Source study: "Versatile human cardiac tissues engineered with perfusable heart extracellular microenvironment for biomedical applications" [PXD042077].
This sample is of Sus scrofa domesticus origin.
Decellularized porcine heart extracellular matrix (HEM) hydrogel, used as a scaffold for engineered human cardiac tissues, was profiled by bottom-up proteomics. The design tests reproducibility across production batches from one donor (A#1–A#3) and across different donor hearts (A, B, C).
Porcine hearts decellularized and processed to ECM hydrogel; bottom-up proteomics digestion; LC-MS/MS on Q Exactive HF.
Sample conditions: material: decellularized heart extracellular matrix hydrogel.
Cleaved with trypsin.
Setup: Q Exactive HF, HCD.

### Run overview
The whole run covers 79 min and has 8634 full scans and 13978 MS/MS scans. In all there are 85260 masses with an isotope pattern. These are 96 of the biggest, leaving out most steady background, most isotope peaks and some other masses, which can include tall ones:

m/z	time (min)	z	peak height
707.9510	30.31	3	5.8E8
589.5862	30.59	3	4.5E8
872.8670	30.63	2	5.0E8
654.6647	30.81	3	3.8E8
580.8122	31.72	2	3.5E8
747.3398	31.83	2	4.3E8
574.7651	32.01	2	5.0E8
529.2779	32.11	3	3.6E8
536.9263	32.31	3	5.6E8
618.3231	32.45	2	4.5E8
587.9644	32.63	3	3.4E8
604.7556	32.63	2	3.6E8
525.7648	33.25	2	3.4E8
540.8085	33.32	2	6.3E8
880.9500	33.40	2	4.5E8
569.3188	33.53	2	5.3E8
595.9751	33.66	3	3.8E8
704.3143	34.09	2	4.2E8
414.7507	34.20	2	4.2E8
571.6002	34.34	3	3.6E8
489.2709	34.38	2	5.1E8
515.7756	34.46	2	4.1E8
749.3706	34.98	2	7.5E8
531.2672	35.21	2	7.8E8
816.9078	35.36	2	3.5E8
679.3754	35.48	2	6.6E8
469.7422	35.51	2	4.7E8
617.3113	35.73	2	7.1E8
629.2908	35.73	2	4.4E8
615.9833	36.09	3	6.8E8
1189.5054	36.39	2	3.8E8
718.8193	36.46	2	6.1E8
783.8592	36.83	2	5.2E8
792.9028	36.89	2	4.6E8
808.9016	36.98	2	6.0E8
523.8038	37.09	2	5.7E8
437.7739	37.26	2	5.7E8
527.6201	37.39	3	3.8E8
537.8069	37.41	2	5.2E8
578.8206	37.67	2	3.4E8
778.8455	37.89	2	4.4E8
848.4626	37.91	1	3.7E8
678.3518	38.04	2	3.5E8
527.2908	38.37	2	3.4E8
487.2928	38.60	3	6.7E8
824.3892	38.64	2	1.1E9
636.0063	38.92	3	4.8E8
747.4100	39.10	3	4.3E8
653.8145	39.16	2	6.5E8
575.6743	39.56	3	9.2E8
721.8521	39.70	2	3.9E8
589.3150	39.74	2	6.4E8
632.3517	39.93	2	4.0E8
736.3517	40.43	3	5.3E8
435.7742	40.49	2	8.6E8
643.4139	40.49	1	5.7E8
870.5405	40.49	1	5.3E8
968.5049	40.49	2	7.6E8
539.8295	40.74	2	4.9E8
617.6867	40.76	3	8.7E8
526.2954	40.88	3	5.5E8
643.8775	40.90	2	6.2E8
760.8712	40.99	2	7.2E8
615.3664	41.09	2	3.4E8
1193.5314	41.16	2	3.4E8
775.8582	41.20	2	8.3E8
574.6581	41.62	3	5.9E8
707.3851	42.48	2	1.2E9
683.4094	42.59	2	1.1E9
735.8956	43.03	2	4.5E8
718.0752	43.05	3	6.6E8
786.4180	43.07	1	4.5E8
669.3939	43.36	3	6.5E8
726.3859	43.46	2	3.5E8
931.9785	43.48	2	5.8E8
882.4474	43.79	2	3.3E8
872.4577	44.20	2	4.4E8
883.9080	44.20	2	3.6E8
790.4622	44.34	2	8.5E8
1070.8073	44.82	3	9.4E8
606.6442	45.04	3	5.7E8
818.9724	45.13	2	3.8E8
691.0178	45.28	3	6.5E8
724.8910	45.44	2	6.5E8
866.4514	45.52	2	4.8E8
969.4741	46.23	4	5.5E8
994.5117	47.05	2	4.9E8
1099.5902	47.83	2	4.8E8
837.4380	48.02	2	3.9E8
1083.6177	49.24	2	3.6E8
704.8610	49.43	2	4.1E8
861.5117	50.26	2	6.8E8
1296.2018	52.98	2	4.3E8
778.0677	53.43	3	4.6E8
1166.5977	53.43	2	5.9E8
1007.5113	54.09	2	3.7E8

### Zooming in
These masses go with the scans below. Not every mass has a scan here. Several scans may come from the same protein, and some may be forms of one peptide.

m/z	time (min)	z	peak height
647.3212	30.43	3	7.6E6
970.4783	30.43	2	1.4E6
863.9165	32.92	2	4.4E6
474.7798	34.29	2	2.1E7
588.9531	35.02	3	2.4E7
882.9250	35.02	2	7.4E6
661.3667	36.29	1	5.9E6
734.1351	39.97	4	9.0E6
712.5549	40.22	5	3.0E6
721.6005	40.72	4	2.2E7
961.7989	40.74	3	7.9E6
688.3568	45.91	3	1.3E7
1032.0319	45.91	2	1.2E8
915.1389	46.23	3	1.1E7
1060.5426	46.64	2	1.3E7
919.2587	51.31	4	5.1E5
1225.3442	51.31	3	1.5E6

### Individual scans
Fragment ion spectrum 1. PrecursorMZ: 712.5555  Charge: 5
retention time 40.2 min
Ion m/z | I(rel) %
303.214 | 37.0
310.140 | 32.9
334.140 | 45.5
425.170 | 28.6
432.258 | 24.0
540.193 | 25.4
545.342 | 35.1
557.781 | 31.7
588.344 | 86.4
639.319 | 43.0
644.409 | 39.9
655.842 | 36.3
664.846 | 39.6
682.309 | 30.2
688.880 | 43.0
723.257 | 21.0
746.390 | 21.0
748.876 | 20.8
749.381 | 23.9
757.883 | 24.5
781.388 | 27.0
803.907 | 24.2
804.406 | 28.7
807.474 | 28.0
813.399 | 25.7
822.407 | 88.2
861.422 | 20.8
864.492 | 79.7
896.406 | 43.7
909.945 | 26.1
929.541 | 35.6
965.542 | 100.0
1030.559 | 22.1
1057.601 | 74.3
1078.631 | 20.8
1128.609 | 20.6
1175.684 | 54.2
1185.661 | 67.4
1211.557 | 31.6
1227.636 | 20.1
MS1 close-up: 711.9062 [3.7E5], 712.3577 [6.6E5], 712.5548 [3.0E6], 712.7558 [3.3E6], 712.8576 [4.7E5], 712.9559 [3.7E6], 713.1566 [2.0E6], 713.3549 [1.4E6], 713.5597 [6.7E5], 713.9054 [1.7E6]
Peptide: FGEITKDSVHLTWEPPDDDGGSPLTGYVIEKR
Probability: 99%
Identified fragments: 303.214 [y2]; 310.140 [int PPD]; 334.140 [b3]; 432.258 [y3]; 540.193 [int PPDDD]; 545.342 [y4]; 557.781 [b10(2+)]; 588.344 [y10(2+)]; 639.319 [y18(3+)]; 644.409 [y5]; 655.842 [b12-H2O(2+)]; 664.846 [b12(2+)]; 688.880 [y13(2+)]; 746.390 [y14(2+)]; 748.876 [b13-H2O(2+)]; 749.381 [b13-H2O(2+) M+1]; 757.883 [b13(2+)]; 803.907 [y15(2+)]; 804.406 [y15(2+) M+1]; 807.474 [y6]; 813.399 [b14-H2O(2+)]; 822.407 [b14(2+)]; 861.422 [y16(2+)]; 864.492 [y7]; 909.945 [y17(2+)]; 965.542 [y8]; 1078.631 [y9]; 1175.684 [y10]; 1227.636 [b11]

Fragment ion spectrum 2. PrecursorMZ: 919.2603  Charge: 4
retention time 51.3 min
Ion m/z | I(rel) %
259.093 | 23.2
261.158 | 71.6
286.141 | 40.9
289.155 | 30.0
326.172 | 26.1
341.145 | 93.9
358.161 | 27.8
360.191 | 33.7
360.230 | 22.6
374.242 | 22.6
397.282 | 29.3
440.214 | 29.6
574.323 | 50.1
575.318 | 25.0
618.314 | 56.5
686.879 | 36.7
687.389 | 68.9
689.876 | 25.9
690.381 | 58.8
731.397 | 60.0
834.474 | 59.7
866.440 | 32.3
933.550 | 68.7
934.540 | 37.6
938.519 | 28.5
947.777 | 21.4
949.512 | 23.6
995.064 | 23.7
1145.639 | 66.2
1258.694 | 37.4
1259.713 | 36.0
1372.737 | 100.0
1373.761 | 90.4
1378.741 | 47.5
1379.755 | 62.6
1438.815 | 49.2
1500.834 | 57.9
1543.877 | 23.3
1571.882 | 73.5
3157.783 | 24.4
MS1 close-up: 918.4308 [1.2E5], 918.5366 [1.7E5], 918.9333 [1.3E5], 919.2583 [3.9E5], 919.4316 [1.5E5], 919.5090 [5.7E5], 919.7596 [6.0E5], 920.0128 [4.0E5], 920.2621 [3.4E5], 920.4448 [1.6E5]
Peptide: LFVEEIPVEIIRPPQDILEAPGADVVFLAELNK
Probability: 90%
Identified fragments: 261.158 [b2]; 286.141 [int ADV]; 326.172 [int PVE]; 341.145 [int PQD]; 358.161 [int VEE]; 360.230 [b3]; 374.242 [y3]; 440.214 [int PGADV]; 574.323 [y5]; 618.314 [b5]; 686.879 [y13(2+)]; 731.397 [b6]; 834.474 [y7]; 933.550 [y8]; 938.519 [b16(2+)]; 949.512 [y26(3+)]; 995.064 [b17(2+)]; 1372.737 [y13]; 1438.815 [b12]

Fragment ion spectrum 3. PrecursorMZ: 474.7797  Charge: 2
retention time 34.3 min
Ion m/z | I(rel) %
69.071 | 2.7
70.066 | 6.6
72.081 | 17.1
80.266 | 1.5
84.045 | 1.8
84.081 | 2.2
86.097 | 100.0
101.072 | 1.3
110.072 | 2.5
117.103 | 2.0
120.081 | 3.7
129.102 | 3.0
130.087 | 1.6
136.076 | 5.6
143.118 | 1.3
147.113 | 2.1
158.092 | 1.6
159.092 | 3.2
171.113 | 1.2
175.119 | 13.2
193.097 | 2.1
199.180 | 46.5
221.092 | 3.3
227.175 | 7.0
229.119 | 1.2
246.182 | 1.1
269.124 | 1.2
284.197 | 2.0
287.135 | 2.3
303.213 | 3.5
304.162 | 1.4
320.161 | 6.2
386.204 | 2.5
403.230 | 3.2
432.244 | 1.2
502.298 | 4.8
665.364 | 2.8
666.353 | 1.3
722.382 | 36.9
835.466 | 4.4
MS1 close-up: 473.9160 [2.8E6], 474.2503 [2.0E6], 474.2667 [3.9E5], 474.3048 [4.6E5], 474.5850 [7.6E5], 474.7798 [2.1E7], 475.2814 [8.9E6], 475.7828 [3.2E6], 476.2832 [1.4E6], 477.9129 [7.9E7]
Peptide: IIGYVVER
Probability: 99%
Identified fragments: 72.081 [V immonium]; 84.045 [E-H2O immonium]; 86.097 [L/I immonium]; 136.076 [Y immonium]; 143.118 [int IG-CO]; 158.092 [y1-NH3]; 171.113 [int IG]; 175.119 [y1]; 193.097 [int GY-CO]; 199.180 [a2]; 221.092 [int GY]; 227.175 [b2]; 229.119 [int VE]; 284.197 [b3]; 287.135 [y2-NH3]; 304.162 [y2]; 320.161 [int GYV]; 386.204 [y3-NH3]; 403.230 [y3]; 502.298 [y4]; 665.364 [y5]; 722.382 [y6]; 835.466 [y7]

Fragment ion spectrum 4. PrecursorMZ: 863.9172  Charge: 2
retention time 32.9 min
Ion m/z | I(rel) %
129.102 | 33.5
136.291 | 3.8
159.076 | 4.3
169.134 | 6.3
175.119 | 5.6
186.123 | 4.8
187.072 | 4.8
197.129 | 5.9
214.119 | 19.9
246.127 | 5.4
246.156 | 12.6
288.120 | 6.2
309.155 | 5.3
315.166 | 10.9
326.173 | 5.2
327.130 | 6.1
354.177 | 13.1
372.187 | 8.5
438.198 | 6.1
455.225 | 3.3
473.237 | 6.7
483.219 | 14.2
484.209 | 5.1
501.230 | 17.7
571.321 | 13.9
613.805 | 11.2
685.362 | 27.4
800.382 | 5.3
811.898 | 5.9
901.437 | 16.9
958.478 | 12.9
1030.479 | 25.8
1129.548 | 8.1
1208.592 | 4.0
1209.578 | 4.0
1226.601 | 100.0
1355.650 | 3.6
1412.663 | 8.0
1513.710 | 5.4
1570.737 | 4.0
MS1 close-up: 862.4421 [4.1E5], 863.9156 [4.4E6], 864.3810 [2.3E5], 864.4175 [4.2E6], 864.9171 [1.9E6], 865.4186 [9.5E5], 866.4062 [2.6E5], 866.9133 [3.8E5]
Peptide: [Carbamidomethyl]-VGTGEPVETDNPVEAR
Probability: 65%
Identified fragments: 129.102 [a1]; 159.076 [int GT]; 169.134 [int PV-CO]; 175.119 [y1]; 186.123 [a2]; 187.072 [int GE]; 197.129 [int PV]; 214.119 [b2]; 246.156 [y2]; 288.120 [int TGE]; 315.166 [b3]; 326.173 [int EPV]; 327.130 [int DNP]; 354.177 [b4-H2O]; 372.187 [b4]; 473.237 [a5]; 483.219 [b5-H2O]; 501.230 [b5]; 571.321 [y5]; 613.805 [y11(2+)]; 685.362 [y6]; 800.382 [y7]; 901.437 [y8]; 1030.479 [y9]; 1129.548 [y10]; 1208.592 [y11-H2O]; 1209.578 [y11-NH3]; 1226.601 [y11]; 1355.650 [y12]; 1412.663 [y13]; 1513.710 [y14]; 1570.737 [y15]

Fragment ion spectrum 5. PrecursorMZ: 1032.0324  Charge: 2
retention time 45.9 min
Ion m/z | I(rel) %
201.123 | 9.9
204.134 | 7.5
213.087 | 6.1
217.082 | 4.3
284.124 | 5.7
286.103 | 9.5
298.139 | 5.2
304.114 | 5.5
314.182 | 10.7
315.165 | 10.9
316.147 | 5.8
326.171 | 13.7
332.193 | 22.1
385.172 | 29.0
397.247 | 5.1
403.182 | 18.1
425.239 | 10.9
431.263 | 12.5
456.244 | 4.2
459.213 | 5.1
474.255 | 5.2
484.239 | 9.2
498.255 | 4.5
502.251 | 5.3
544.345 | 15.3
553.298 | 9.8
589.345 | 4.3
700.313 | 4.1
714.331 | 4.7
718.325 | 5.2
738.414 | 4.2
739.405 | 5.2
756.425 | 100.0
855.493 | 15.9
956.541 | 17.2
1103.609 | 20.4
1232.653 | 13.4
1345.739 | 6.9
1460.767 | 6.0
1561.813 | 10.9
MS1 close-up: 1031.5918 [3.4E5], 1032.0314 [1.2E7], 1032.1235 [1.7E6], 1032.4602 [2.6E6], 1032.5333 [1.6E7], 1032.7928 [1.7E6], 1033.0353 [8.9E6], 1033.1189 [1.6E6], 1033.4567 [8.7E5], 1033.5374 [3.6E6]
Peptide: VTDSVTDLEFTVPDLVQGK
Probability: 99%
Identified fragments: 201.123 [b2]; 204.134 [y2]; 213.087 [int PD]; 217.082 [int TD]; 286.103 [int TDS-H2O]; 298.139 [b3-H2O]; 304.114 [int TDS]; 314.182 [y3-H2O]; 315.165 [y3-NH3]; 316.147 [b3]; 326.171 [int PDL]; 332.193 [y3]; 385.172 [b4-H2O]; 403.182 [b4]; 425.239 [int VPDL]; 431.263 [y4]; 456.244 [int DLVQ]; 474.255 [a5]; 484.239 [b5-H2O]; 502.251 [b5]; 544.345 [y5]; 553.298 [int PDLVQ]; 700.313 [b7-H2O]; 718.325 [b7]; 738.414 [y7-H2O]; 739.405 [y7-NH3]; 756.425 [y7]; 855.493 [y8]; 956.541 [y9]; 1103.609 [y10]; 1232.653 [y11]; 1345.739 [y12]; 1460.767 [y13]; 1561.813 [y14]

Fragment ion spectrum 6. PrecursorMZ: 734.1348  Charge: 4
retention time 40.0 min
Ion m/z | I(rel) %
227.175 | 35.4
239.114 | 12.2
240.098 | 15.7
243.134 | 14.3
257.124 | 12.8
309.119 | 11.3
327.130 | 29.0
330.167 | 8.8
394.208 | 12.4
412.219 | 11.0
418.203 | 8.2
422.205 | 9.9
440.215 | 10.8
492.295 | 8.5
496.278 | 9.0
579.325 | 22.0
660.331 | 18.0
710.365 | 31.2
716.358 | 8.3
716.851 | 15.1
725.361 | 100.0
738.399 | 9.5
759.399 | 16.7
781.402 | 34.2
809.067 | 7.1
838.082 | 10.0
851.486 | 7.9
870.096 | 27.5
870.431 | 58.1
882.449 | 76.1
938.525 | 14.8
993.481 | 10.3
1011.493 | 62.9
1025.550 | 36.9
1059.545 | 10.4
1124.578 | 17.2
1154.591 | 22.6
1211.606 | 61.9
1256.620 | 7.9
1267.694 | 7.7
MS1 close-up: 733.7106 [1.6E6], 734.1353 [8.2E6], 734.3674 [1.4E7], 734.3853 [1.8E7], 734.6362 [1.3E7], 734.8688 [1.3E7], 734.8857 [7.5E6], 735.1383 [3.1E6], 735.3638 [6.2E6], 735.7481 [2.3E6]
Peptide: ILVPSTGYPRPTATWSFGDKVLEAGDR
Probability: 60%
Identified fragments: 227.175 [b2]; 418.203 [y4]; 660.331 [y6]; 759.399 [y7]; 870.096 [y24(3+)]; 870.431 [y24(3+) M+1]; 1059.545 [y10]
Further peaks fit a co-eluting peptide: QQSLETAMSFVAR (2+), giving 257.124 [b2]; 492.295 [y4]; 579.325 [y5]; 710.365 [y6]; 781.402 [y7]; 882.449 [y8]; 1011.493 [y9]; 1124.578 [y10]; 1211.606 [y11]

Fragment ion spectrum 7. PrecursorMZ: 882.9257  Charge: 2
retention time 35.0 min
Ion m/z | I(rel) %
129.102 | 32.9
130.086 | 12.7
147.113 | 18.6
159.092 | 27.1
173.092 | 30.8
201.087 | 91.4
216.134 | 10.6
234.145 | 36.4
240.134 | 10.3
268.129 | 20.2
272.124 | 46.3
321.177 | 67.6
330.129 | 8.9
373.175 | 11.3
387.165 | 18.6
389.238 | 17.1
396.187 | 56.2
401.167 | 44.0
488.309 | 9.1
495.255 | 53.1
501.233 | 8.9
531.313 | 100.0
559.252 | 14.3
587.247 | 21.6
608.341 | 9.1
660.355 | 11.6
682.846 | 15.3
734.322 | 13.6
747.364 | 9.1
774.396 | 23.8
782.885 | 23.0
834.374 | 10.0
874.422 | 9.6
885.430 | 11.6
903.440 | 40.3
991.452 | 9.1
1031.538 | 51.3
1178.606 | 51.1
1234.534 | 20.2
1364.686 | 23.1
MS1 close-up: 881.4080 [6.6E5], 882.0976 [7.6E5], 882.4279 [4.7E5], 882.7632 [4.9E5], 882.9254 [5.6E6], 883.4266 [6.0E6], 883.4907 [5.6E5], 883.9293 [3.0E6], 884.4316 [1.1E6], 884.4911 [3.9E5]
Peptide: AEAEWFKENEPLSSK
Probability: 99%
Identified fragments: 129.102 [y1-H2O]; 130.086 [y1-NH3]; 147.113 [y1]; 159.092 [W immonium]; 173.092 [a2]; 201.087 [b2]; 216.134 [y2-H2O]; 234.145 [y2]; 272.124 [b3]; 321.177 [y3]; 330.129 [int EAE]; 373.175 [a4]; 387.165 [int AEW]; 401.167 [b4]; 501.233 [int KENE]; 531.313 [y5]; 559.252 [a5]; 587.247 [b5]; 660.355 [y6]; 682.846 [y11(2+)]; 747.364 [y12(2+)]; 774.396 [y7]; 782.885 [y13(2+)]; 885.430 [y8-H2O]; 903.440 [y8]; 991.452 [b8]; 1031.538 [y9]; 1178.606 [y10]; 1234.534 [b10]; 1364.686 [y11]

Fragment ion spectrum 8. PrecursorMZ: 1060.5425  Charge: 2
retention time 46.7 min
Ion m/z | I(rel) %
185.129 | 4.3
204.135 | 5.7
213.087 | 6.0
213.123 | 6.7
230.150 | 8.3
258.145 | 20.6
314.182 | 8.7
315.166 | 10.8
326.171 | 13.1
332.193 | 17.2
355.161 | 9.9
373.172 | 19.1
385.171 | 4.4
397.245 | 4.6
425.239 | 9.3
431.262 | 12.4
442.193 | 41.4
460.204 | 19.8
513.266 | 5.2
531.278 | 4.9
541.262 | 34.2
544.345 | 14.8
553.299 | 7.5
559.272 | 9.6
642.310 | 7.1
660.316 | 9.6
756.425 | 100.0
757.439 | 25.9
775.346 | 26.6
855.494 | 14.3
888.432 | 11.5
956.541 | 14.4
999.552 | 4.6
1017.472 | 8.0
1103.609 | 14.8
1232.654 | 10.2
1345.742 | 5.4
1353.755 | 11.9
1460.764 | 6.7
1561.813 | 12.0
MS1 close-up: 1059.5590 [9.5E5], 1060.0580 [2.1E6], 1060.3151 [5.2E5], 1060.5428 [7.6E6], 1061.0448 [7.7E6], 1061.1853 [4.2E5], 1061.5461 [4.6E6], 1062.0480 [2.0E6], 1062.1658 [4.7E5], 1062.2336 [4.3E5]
Relative to scan 5, this peptide measures about 57.02 Da heavier. The peaks in common include that scan's y7, y8, y9, y10, y11, y12, y13 and y14. Shifted by that mass: that scan's b2 to 258.145, b3 to 373.172, b4 to 460.204, b5 to 559.272, b7 to 775.346.
Peptide: [Carbamidomethyl]-VTDSVTDLEFTVPDLVQGK
Probability: 75%
Identified fragments: 204.135 [y2]; 213.087 [int PD]; 230.150 [a2]; 258.145 [b2]; 314.182 [y3-H2O]; 315.166 [y3-NH3]; 326.171 [int PDL]; 332.193 [y3]; 355.161 [b3-H2O]; 373.172 [b3]; 425.239 [int VPDL]; 431.262 [y4]; 442.193 [b4-H2O]; 460.204 [b4]; 531.278 [a5]; 541.262 [b5-H2O]; 544.345 [y5]; 553.299 [int PDLVQ]; 559.272 [b5]; 642.310 [b6-H2O]; 660.316 [b6]; 756.425 [y7]; 775.346 [b7]; 855.494 [y8]; 888.432 [b8]; 956.541 [y9]; 1017.472 [b9]; 1103.609 [y10]; 1232.654 [y11]; 1345.742 [y12]; 1460.764 [y13]; 1561.813 [y14]

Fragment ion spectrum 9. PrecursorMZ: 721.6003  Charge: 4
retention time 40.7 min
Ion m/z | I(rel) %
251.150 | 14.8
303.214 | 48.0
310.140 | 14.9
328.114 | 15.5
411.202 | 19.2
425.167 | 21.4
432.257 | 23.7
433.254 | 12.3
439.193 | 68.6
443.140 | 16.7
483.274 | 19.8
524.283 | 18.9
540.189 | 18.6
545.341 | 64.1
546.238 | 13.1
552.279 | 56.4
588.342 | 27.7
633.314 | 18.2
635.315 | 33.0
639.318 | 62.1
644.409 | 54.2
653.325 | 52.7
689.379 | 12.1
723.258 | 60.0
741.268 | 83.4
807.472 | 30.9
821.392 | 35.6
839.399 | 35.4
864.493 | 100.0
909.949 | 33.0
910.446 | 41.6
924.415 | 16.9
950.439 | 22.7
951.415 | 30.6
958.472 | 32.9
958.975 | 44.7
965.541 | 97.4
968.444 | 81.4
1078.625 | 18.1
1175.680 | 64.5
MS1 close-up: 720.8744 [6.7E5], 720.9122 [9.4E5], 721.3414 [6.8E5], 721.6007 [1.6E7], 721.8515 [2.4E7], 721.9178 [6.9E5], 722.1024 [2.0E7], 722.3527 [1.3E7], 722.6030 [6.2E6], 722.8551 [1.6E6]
Relative to scan 1, the neutral mass is about 675.37 Da lighter. The peaks in common include scan 1's y6, y7, y8, y9, y10, y10(2+), y17(2+) and y18(3+). Shifted by that mass: scan 1's b11 to 552.279 (b5 here).
Peptide: DSVHLTWEPPDDDGGSPLTGYVIEKR
Probability: 99%
Identified fragments: 251.150 [int HL]; 303.214 [y2]; 310.140 [int PPD]; 328.114 [int PDD]; 411.202 [b7-H2O(2+)]; 425.167 [int PPDD]; 432.257 [y3]; 439.193 [b4]; 443.140 [int PDDD]; 483.274 [y8(2+)]; 524.283 [a5]; 545.341 [y4]; 552.279 [b5]; 588.342 [y10(2+)]; 635.315 [b6-H2O]; 639.318 [y18(3+)]; 644.409 [y5]; 653.325 [b6]; 807.472 [y6]; 821.392 [b7-H2O]; 839.399 [b7]; 864.493 [y7]; 909.949 [y17(2+)]; 910.446 [y17(2+) M+1]; 950.439 [b8-H2O]; 958.472 [y18(2+)]; 958.975 [y18(2+) M+1]; 965.541 [y8]; 968.444 [b8]; 1078.625 [y9]; 1175.680 [y10]

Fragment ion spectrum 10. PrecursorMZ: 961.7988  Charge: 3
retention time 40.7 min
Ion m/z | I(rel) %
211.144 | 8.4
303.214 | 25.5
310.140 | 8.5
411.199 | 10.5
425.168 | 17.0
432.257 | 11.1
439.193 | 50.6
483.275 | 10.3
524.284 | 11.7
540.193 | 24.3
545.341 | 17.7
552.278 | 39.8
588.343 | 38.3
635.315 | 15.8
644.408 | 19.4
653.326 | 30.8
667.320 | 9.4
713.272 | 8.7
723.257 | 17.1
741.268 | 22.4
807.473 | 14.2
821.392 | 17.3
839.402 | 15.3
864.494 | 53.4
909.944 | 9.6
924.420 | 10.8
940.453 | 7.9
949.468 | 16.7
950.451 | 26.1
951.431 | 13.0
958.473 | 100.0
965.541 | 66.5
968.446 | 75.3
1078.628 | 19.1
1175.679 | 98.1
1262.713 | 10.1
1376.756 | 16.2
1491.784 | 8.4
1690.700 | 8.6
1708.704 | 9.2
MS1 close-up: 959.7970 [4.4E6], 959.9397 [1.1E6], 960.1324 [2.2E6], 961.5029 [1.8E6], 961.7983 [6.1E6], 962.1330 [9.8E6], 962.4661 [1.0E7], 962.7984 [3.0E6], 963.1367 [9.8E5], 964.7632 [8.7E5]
Same neutral mass as scan 9, in a different charge state and at about the same time. Shared peaks include that scan's y7, y8, y8(2+), y9, y10, y10(2+), y17(2+) and y18(2+).
Peptide: DSVHLTWEPPDDDGGSPLTGYVIEKR
Probability: 99%
Identified fragments: 211.144 [int PL]; 303.214 [y2]; 310.140 [int PPD]; 411.199 [b7-H2O(2+)]; 425.168 [int PPDD]; 432.257 [y3]; 439.193 [b4]; 483.275 [y8(2+)]; 524.284 [a5]; 540.193 [int PPDDD]; 545.341 [y4]; 552.278 [b5]; 588.343 [y10(2+)]; 635.315 [b6-H2O]; 644.408 [y5]; 653.326 [b6]; 807.473 [y6]; 821.392 [b7-H2O]; 839.402 [b7]; 864.494 [y7]; 909.944 [y17(2+)]; 940.453 [a8]; 949.468 [y18-H2O(2+)]; 958.473 [y18(2+)]; 965.541 [y8]; 968.446 [b8]; 1078.628 [y9]; 1175.679 [y10]; 1262.713 [y11]; 1376.756 [y13]; 1491.784 [y14]; 1690.700 [b16-H2O]; 1708.704 [b16]

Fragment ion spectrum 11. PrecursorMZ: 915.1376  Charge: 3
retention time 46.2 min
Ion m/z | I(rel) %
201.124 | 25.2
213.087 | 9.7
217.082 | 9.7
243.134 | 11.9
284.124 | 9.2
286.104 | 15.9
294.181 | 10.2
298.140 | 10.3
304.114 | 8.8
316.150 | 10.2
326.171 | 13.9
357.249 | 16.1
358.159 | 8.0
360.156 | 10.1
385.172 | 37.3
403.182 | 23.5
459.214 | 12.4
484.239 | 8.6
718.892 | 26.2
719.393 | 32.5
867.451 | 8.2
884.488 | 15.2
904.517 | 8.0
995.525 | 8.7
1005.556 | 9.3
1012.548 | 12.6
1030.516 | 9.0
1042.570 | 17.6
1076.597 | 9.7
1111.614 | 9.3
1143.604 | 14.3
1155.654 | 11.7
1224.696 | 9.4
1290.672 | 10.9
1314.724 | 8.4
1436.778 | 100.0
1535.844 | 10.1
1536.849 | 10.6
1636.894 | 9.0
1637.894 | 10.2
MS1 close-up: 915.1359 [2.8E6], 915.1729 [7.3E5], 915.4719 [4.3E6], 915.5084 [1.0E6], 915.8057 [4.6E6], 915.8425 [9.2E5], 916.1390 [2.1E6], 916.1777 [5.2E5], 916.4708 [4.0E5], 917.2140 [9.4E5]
Against scan 5, the neutral mass is about 680.34 Da heavier. Shared peaks include that scan's b2, b3 and b4. Moved by the same mass: scan 5's y2 to 884.488 (y7 here), y3 to 1012.548 (y8 here), y4 to 1111.614 (y9 here), y5 to 1224.696 (y10 here), y7 to 1436.778 (y12 here).
Peptide: VTDSVTDLEFTVPDLVQGKEYLFK
Probability: 90%
Identified fragments: 201.124 [b2]; 213.087 [int PD]; 217.082 [int TD]; 243.134 [int LE]; 286.104 [int TDS-H2O]; 294.181 [y2]; 298.140 [b3-H2O]; 304.114 [int TDS]; 316.150 [b3]; 326.171 [int PDL]; 358.159 [int DLE]; 385.172 [b4-H2O]; 403.182 [b4]; 484.239 [b5-H2O]; 718.892 [y12(2+)]; 719.393 [y12(2+) M+1]; 884.488 [y7]; 995.525 [y8-NH3]; 1012.548 [y8]; 1111.614 [y9]; 1224.696 [y10]; 1436.778 [y12]; 1535.844 [y13]; 1536.849 [y13 M+1]; 1636.894 [y14]; 1637.894 [y14 M+1]
Further peaks fit a co-eluting peptide: GIIRPGTAFELLEAQAATGYVIDPIK (3+), giving 357.249 [y3]; 904.517 [y8]; 1005.556 [y9]; 1042.570 [b10]; 1076.597 [y10]; 1155.654 [b11]

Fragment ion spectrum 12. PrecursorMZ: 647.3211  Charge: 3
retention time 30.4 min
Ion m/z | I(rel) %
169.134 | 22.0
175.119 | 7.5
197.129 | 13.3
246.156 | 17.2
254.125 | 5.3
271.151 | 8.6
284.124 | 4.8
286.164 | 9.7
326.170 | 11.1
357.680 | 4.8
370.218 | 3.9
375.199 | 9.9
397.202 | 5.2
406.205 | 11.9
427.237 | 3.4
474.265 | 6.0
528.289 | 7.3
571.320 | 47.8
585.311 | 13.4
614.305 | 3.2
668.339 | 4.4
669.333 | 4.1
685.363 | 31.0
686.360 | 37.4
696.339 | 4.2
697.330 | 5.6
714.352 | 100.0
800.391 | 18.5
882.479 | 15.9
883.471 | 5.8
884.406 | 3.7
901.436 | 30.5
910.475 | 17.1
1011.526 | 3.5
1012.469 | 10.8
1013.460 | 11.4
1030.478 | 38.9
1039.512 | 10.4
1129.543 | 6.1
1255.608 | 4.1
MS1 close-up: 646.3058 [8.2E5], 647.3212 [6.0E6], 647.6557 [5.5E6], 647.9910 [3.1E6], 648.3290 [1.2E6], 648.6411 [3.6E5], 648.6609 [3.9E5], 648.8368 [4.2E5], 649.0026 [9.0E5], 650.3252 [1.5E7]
Peptide: NRVGTGEPVETDNPVEAR
Probability: 99%
Identified fragments: 169.134 [int PV-CO]; 175.119 [y1]; 197.129 [int PV]; 246.156 [y2]; 254.125 [b2-NH3]; 271.151 [b2]; 284.124 [int GEP]; 286.164 [y5(2+)]; 326.170 [int EPV]; 357.680 [b7(2+)]; 370.218 [b3]; 375.199 [y3]; 397.202 [b8-H2O(2+)]; 406.205 [b8(2+)]; 427.237 [b4]; 474.265 [y4]; 528.289 [b5]; 571.320 [y5]; 585.311 [b6]; 668.339 [y6-NH3]; 685.363 [y6]; 686.360 [a7]; 696.339 [b7-H2O]; 697.330 [b7-NH3]; 714.352 [b7]; 800.391 [y7]; 882.479 [a9]; 884.406 [y8-NH3]; 901.436 [y8]; 910.475 [b9]; 1011.526 [a10]; 1012.469 [y9-H2O]; 1013.460 [y9-NH3]; 1030.478 [y9]; 1039.512 [b10]; 1129.543 [y10]

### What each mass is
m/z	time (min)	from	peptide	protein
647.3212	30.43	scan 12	NRVGTGEPVETDNPVEAR	Titin (A0A8D0P1X1)
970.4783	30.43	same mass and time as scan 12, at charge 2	NRVGTGEPVETDNPVEAR	Titin (A0A8D0P1X1)
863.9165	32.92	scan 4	[Carbamidomethyl]-VGTGEPVETDNPVEAR (uncertain)	Titin (A0A8D0P1X1), if the peptide is right
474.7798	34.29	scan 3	IIGYVVER	Titin (A0A8D0P1X1)
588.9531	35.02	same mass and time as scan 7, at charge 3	AEAEWFKENEPLSSK	Titin (A0A8D0P1X1)
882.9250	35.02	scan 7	AEAEWFKENEPLSSK	Titin (A0A8D0P1X1)
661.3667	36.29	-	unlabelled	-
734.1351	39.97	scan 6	ILVPSTGYPRPTATWSFGDKVLEAGDR (uncertain)	Titin (A0A8D0P1X1), if the peptide is right
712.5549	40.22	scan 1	FGEITKDSVHLTWEPPDDDGGSPLTGYVIEKR	Titin (A0A8D0P1X1)
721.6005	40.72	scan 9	DSVHLTWEPPDDDGGSPLTGYVIEKR	Titin (A0A8D0P1X1)
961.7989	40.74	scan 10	DSVHLTWEPPDDDGGSPLTGYVIEKR	Titin (A0A8D0P1X1)
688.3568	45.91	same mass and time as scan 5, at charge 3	VTDSVTDLEFTVPDLVQGK	Titin (A0A8D0P1X1)
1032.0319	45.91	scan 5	VTDSVTDLEFTVPDLVQGK	Titin (A0A8D0P1X1)
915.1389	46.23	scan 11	VTDSVTDLEFTVPDLVQGKEYLFK	Titin (A0A8D0P1X1)
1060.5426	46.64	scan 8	[Carbamidomethyl]-VTDSVTDLEFTVPDLVQGK (uncertain)	Titin (A0A8D0P1X1), if the peptide is right
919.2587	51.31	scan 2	LFVEEIPVEIIRPPQDILEAPGADVVFLAELNK	Titin (A0A8D0P1X1)
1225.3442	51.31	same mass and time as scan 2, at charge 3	LFVEEIPVEIIRPPQDILEAPGADVVFLAELNK	Titin (A0A8D0P1X1)

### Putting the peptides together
- Scans 1, 2, 3, 5, 7, 9, 10, 11 and 12: 8 peptides of Titin (A0A8D0P1X1). These scans cover residues 6513-6545, 6637-6651, 6729-6736, 6776-6793, 7104-7135 and 7145-7168 of its 27034 residues. Scans 4, 6 and 8 may belong here too.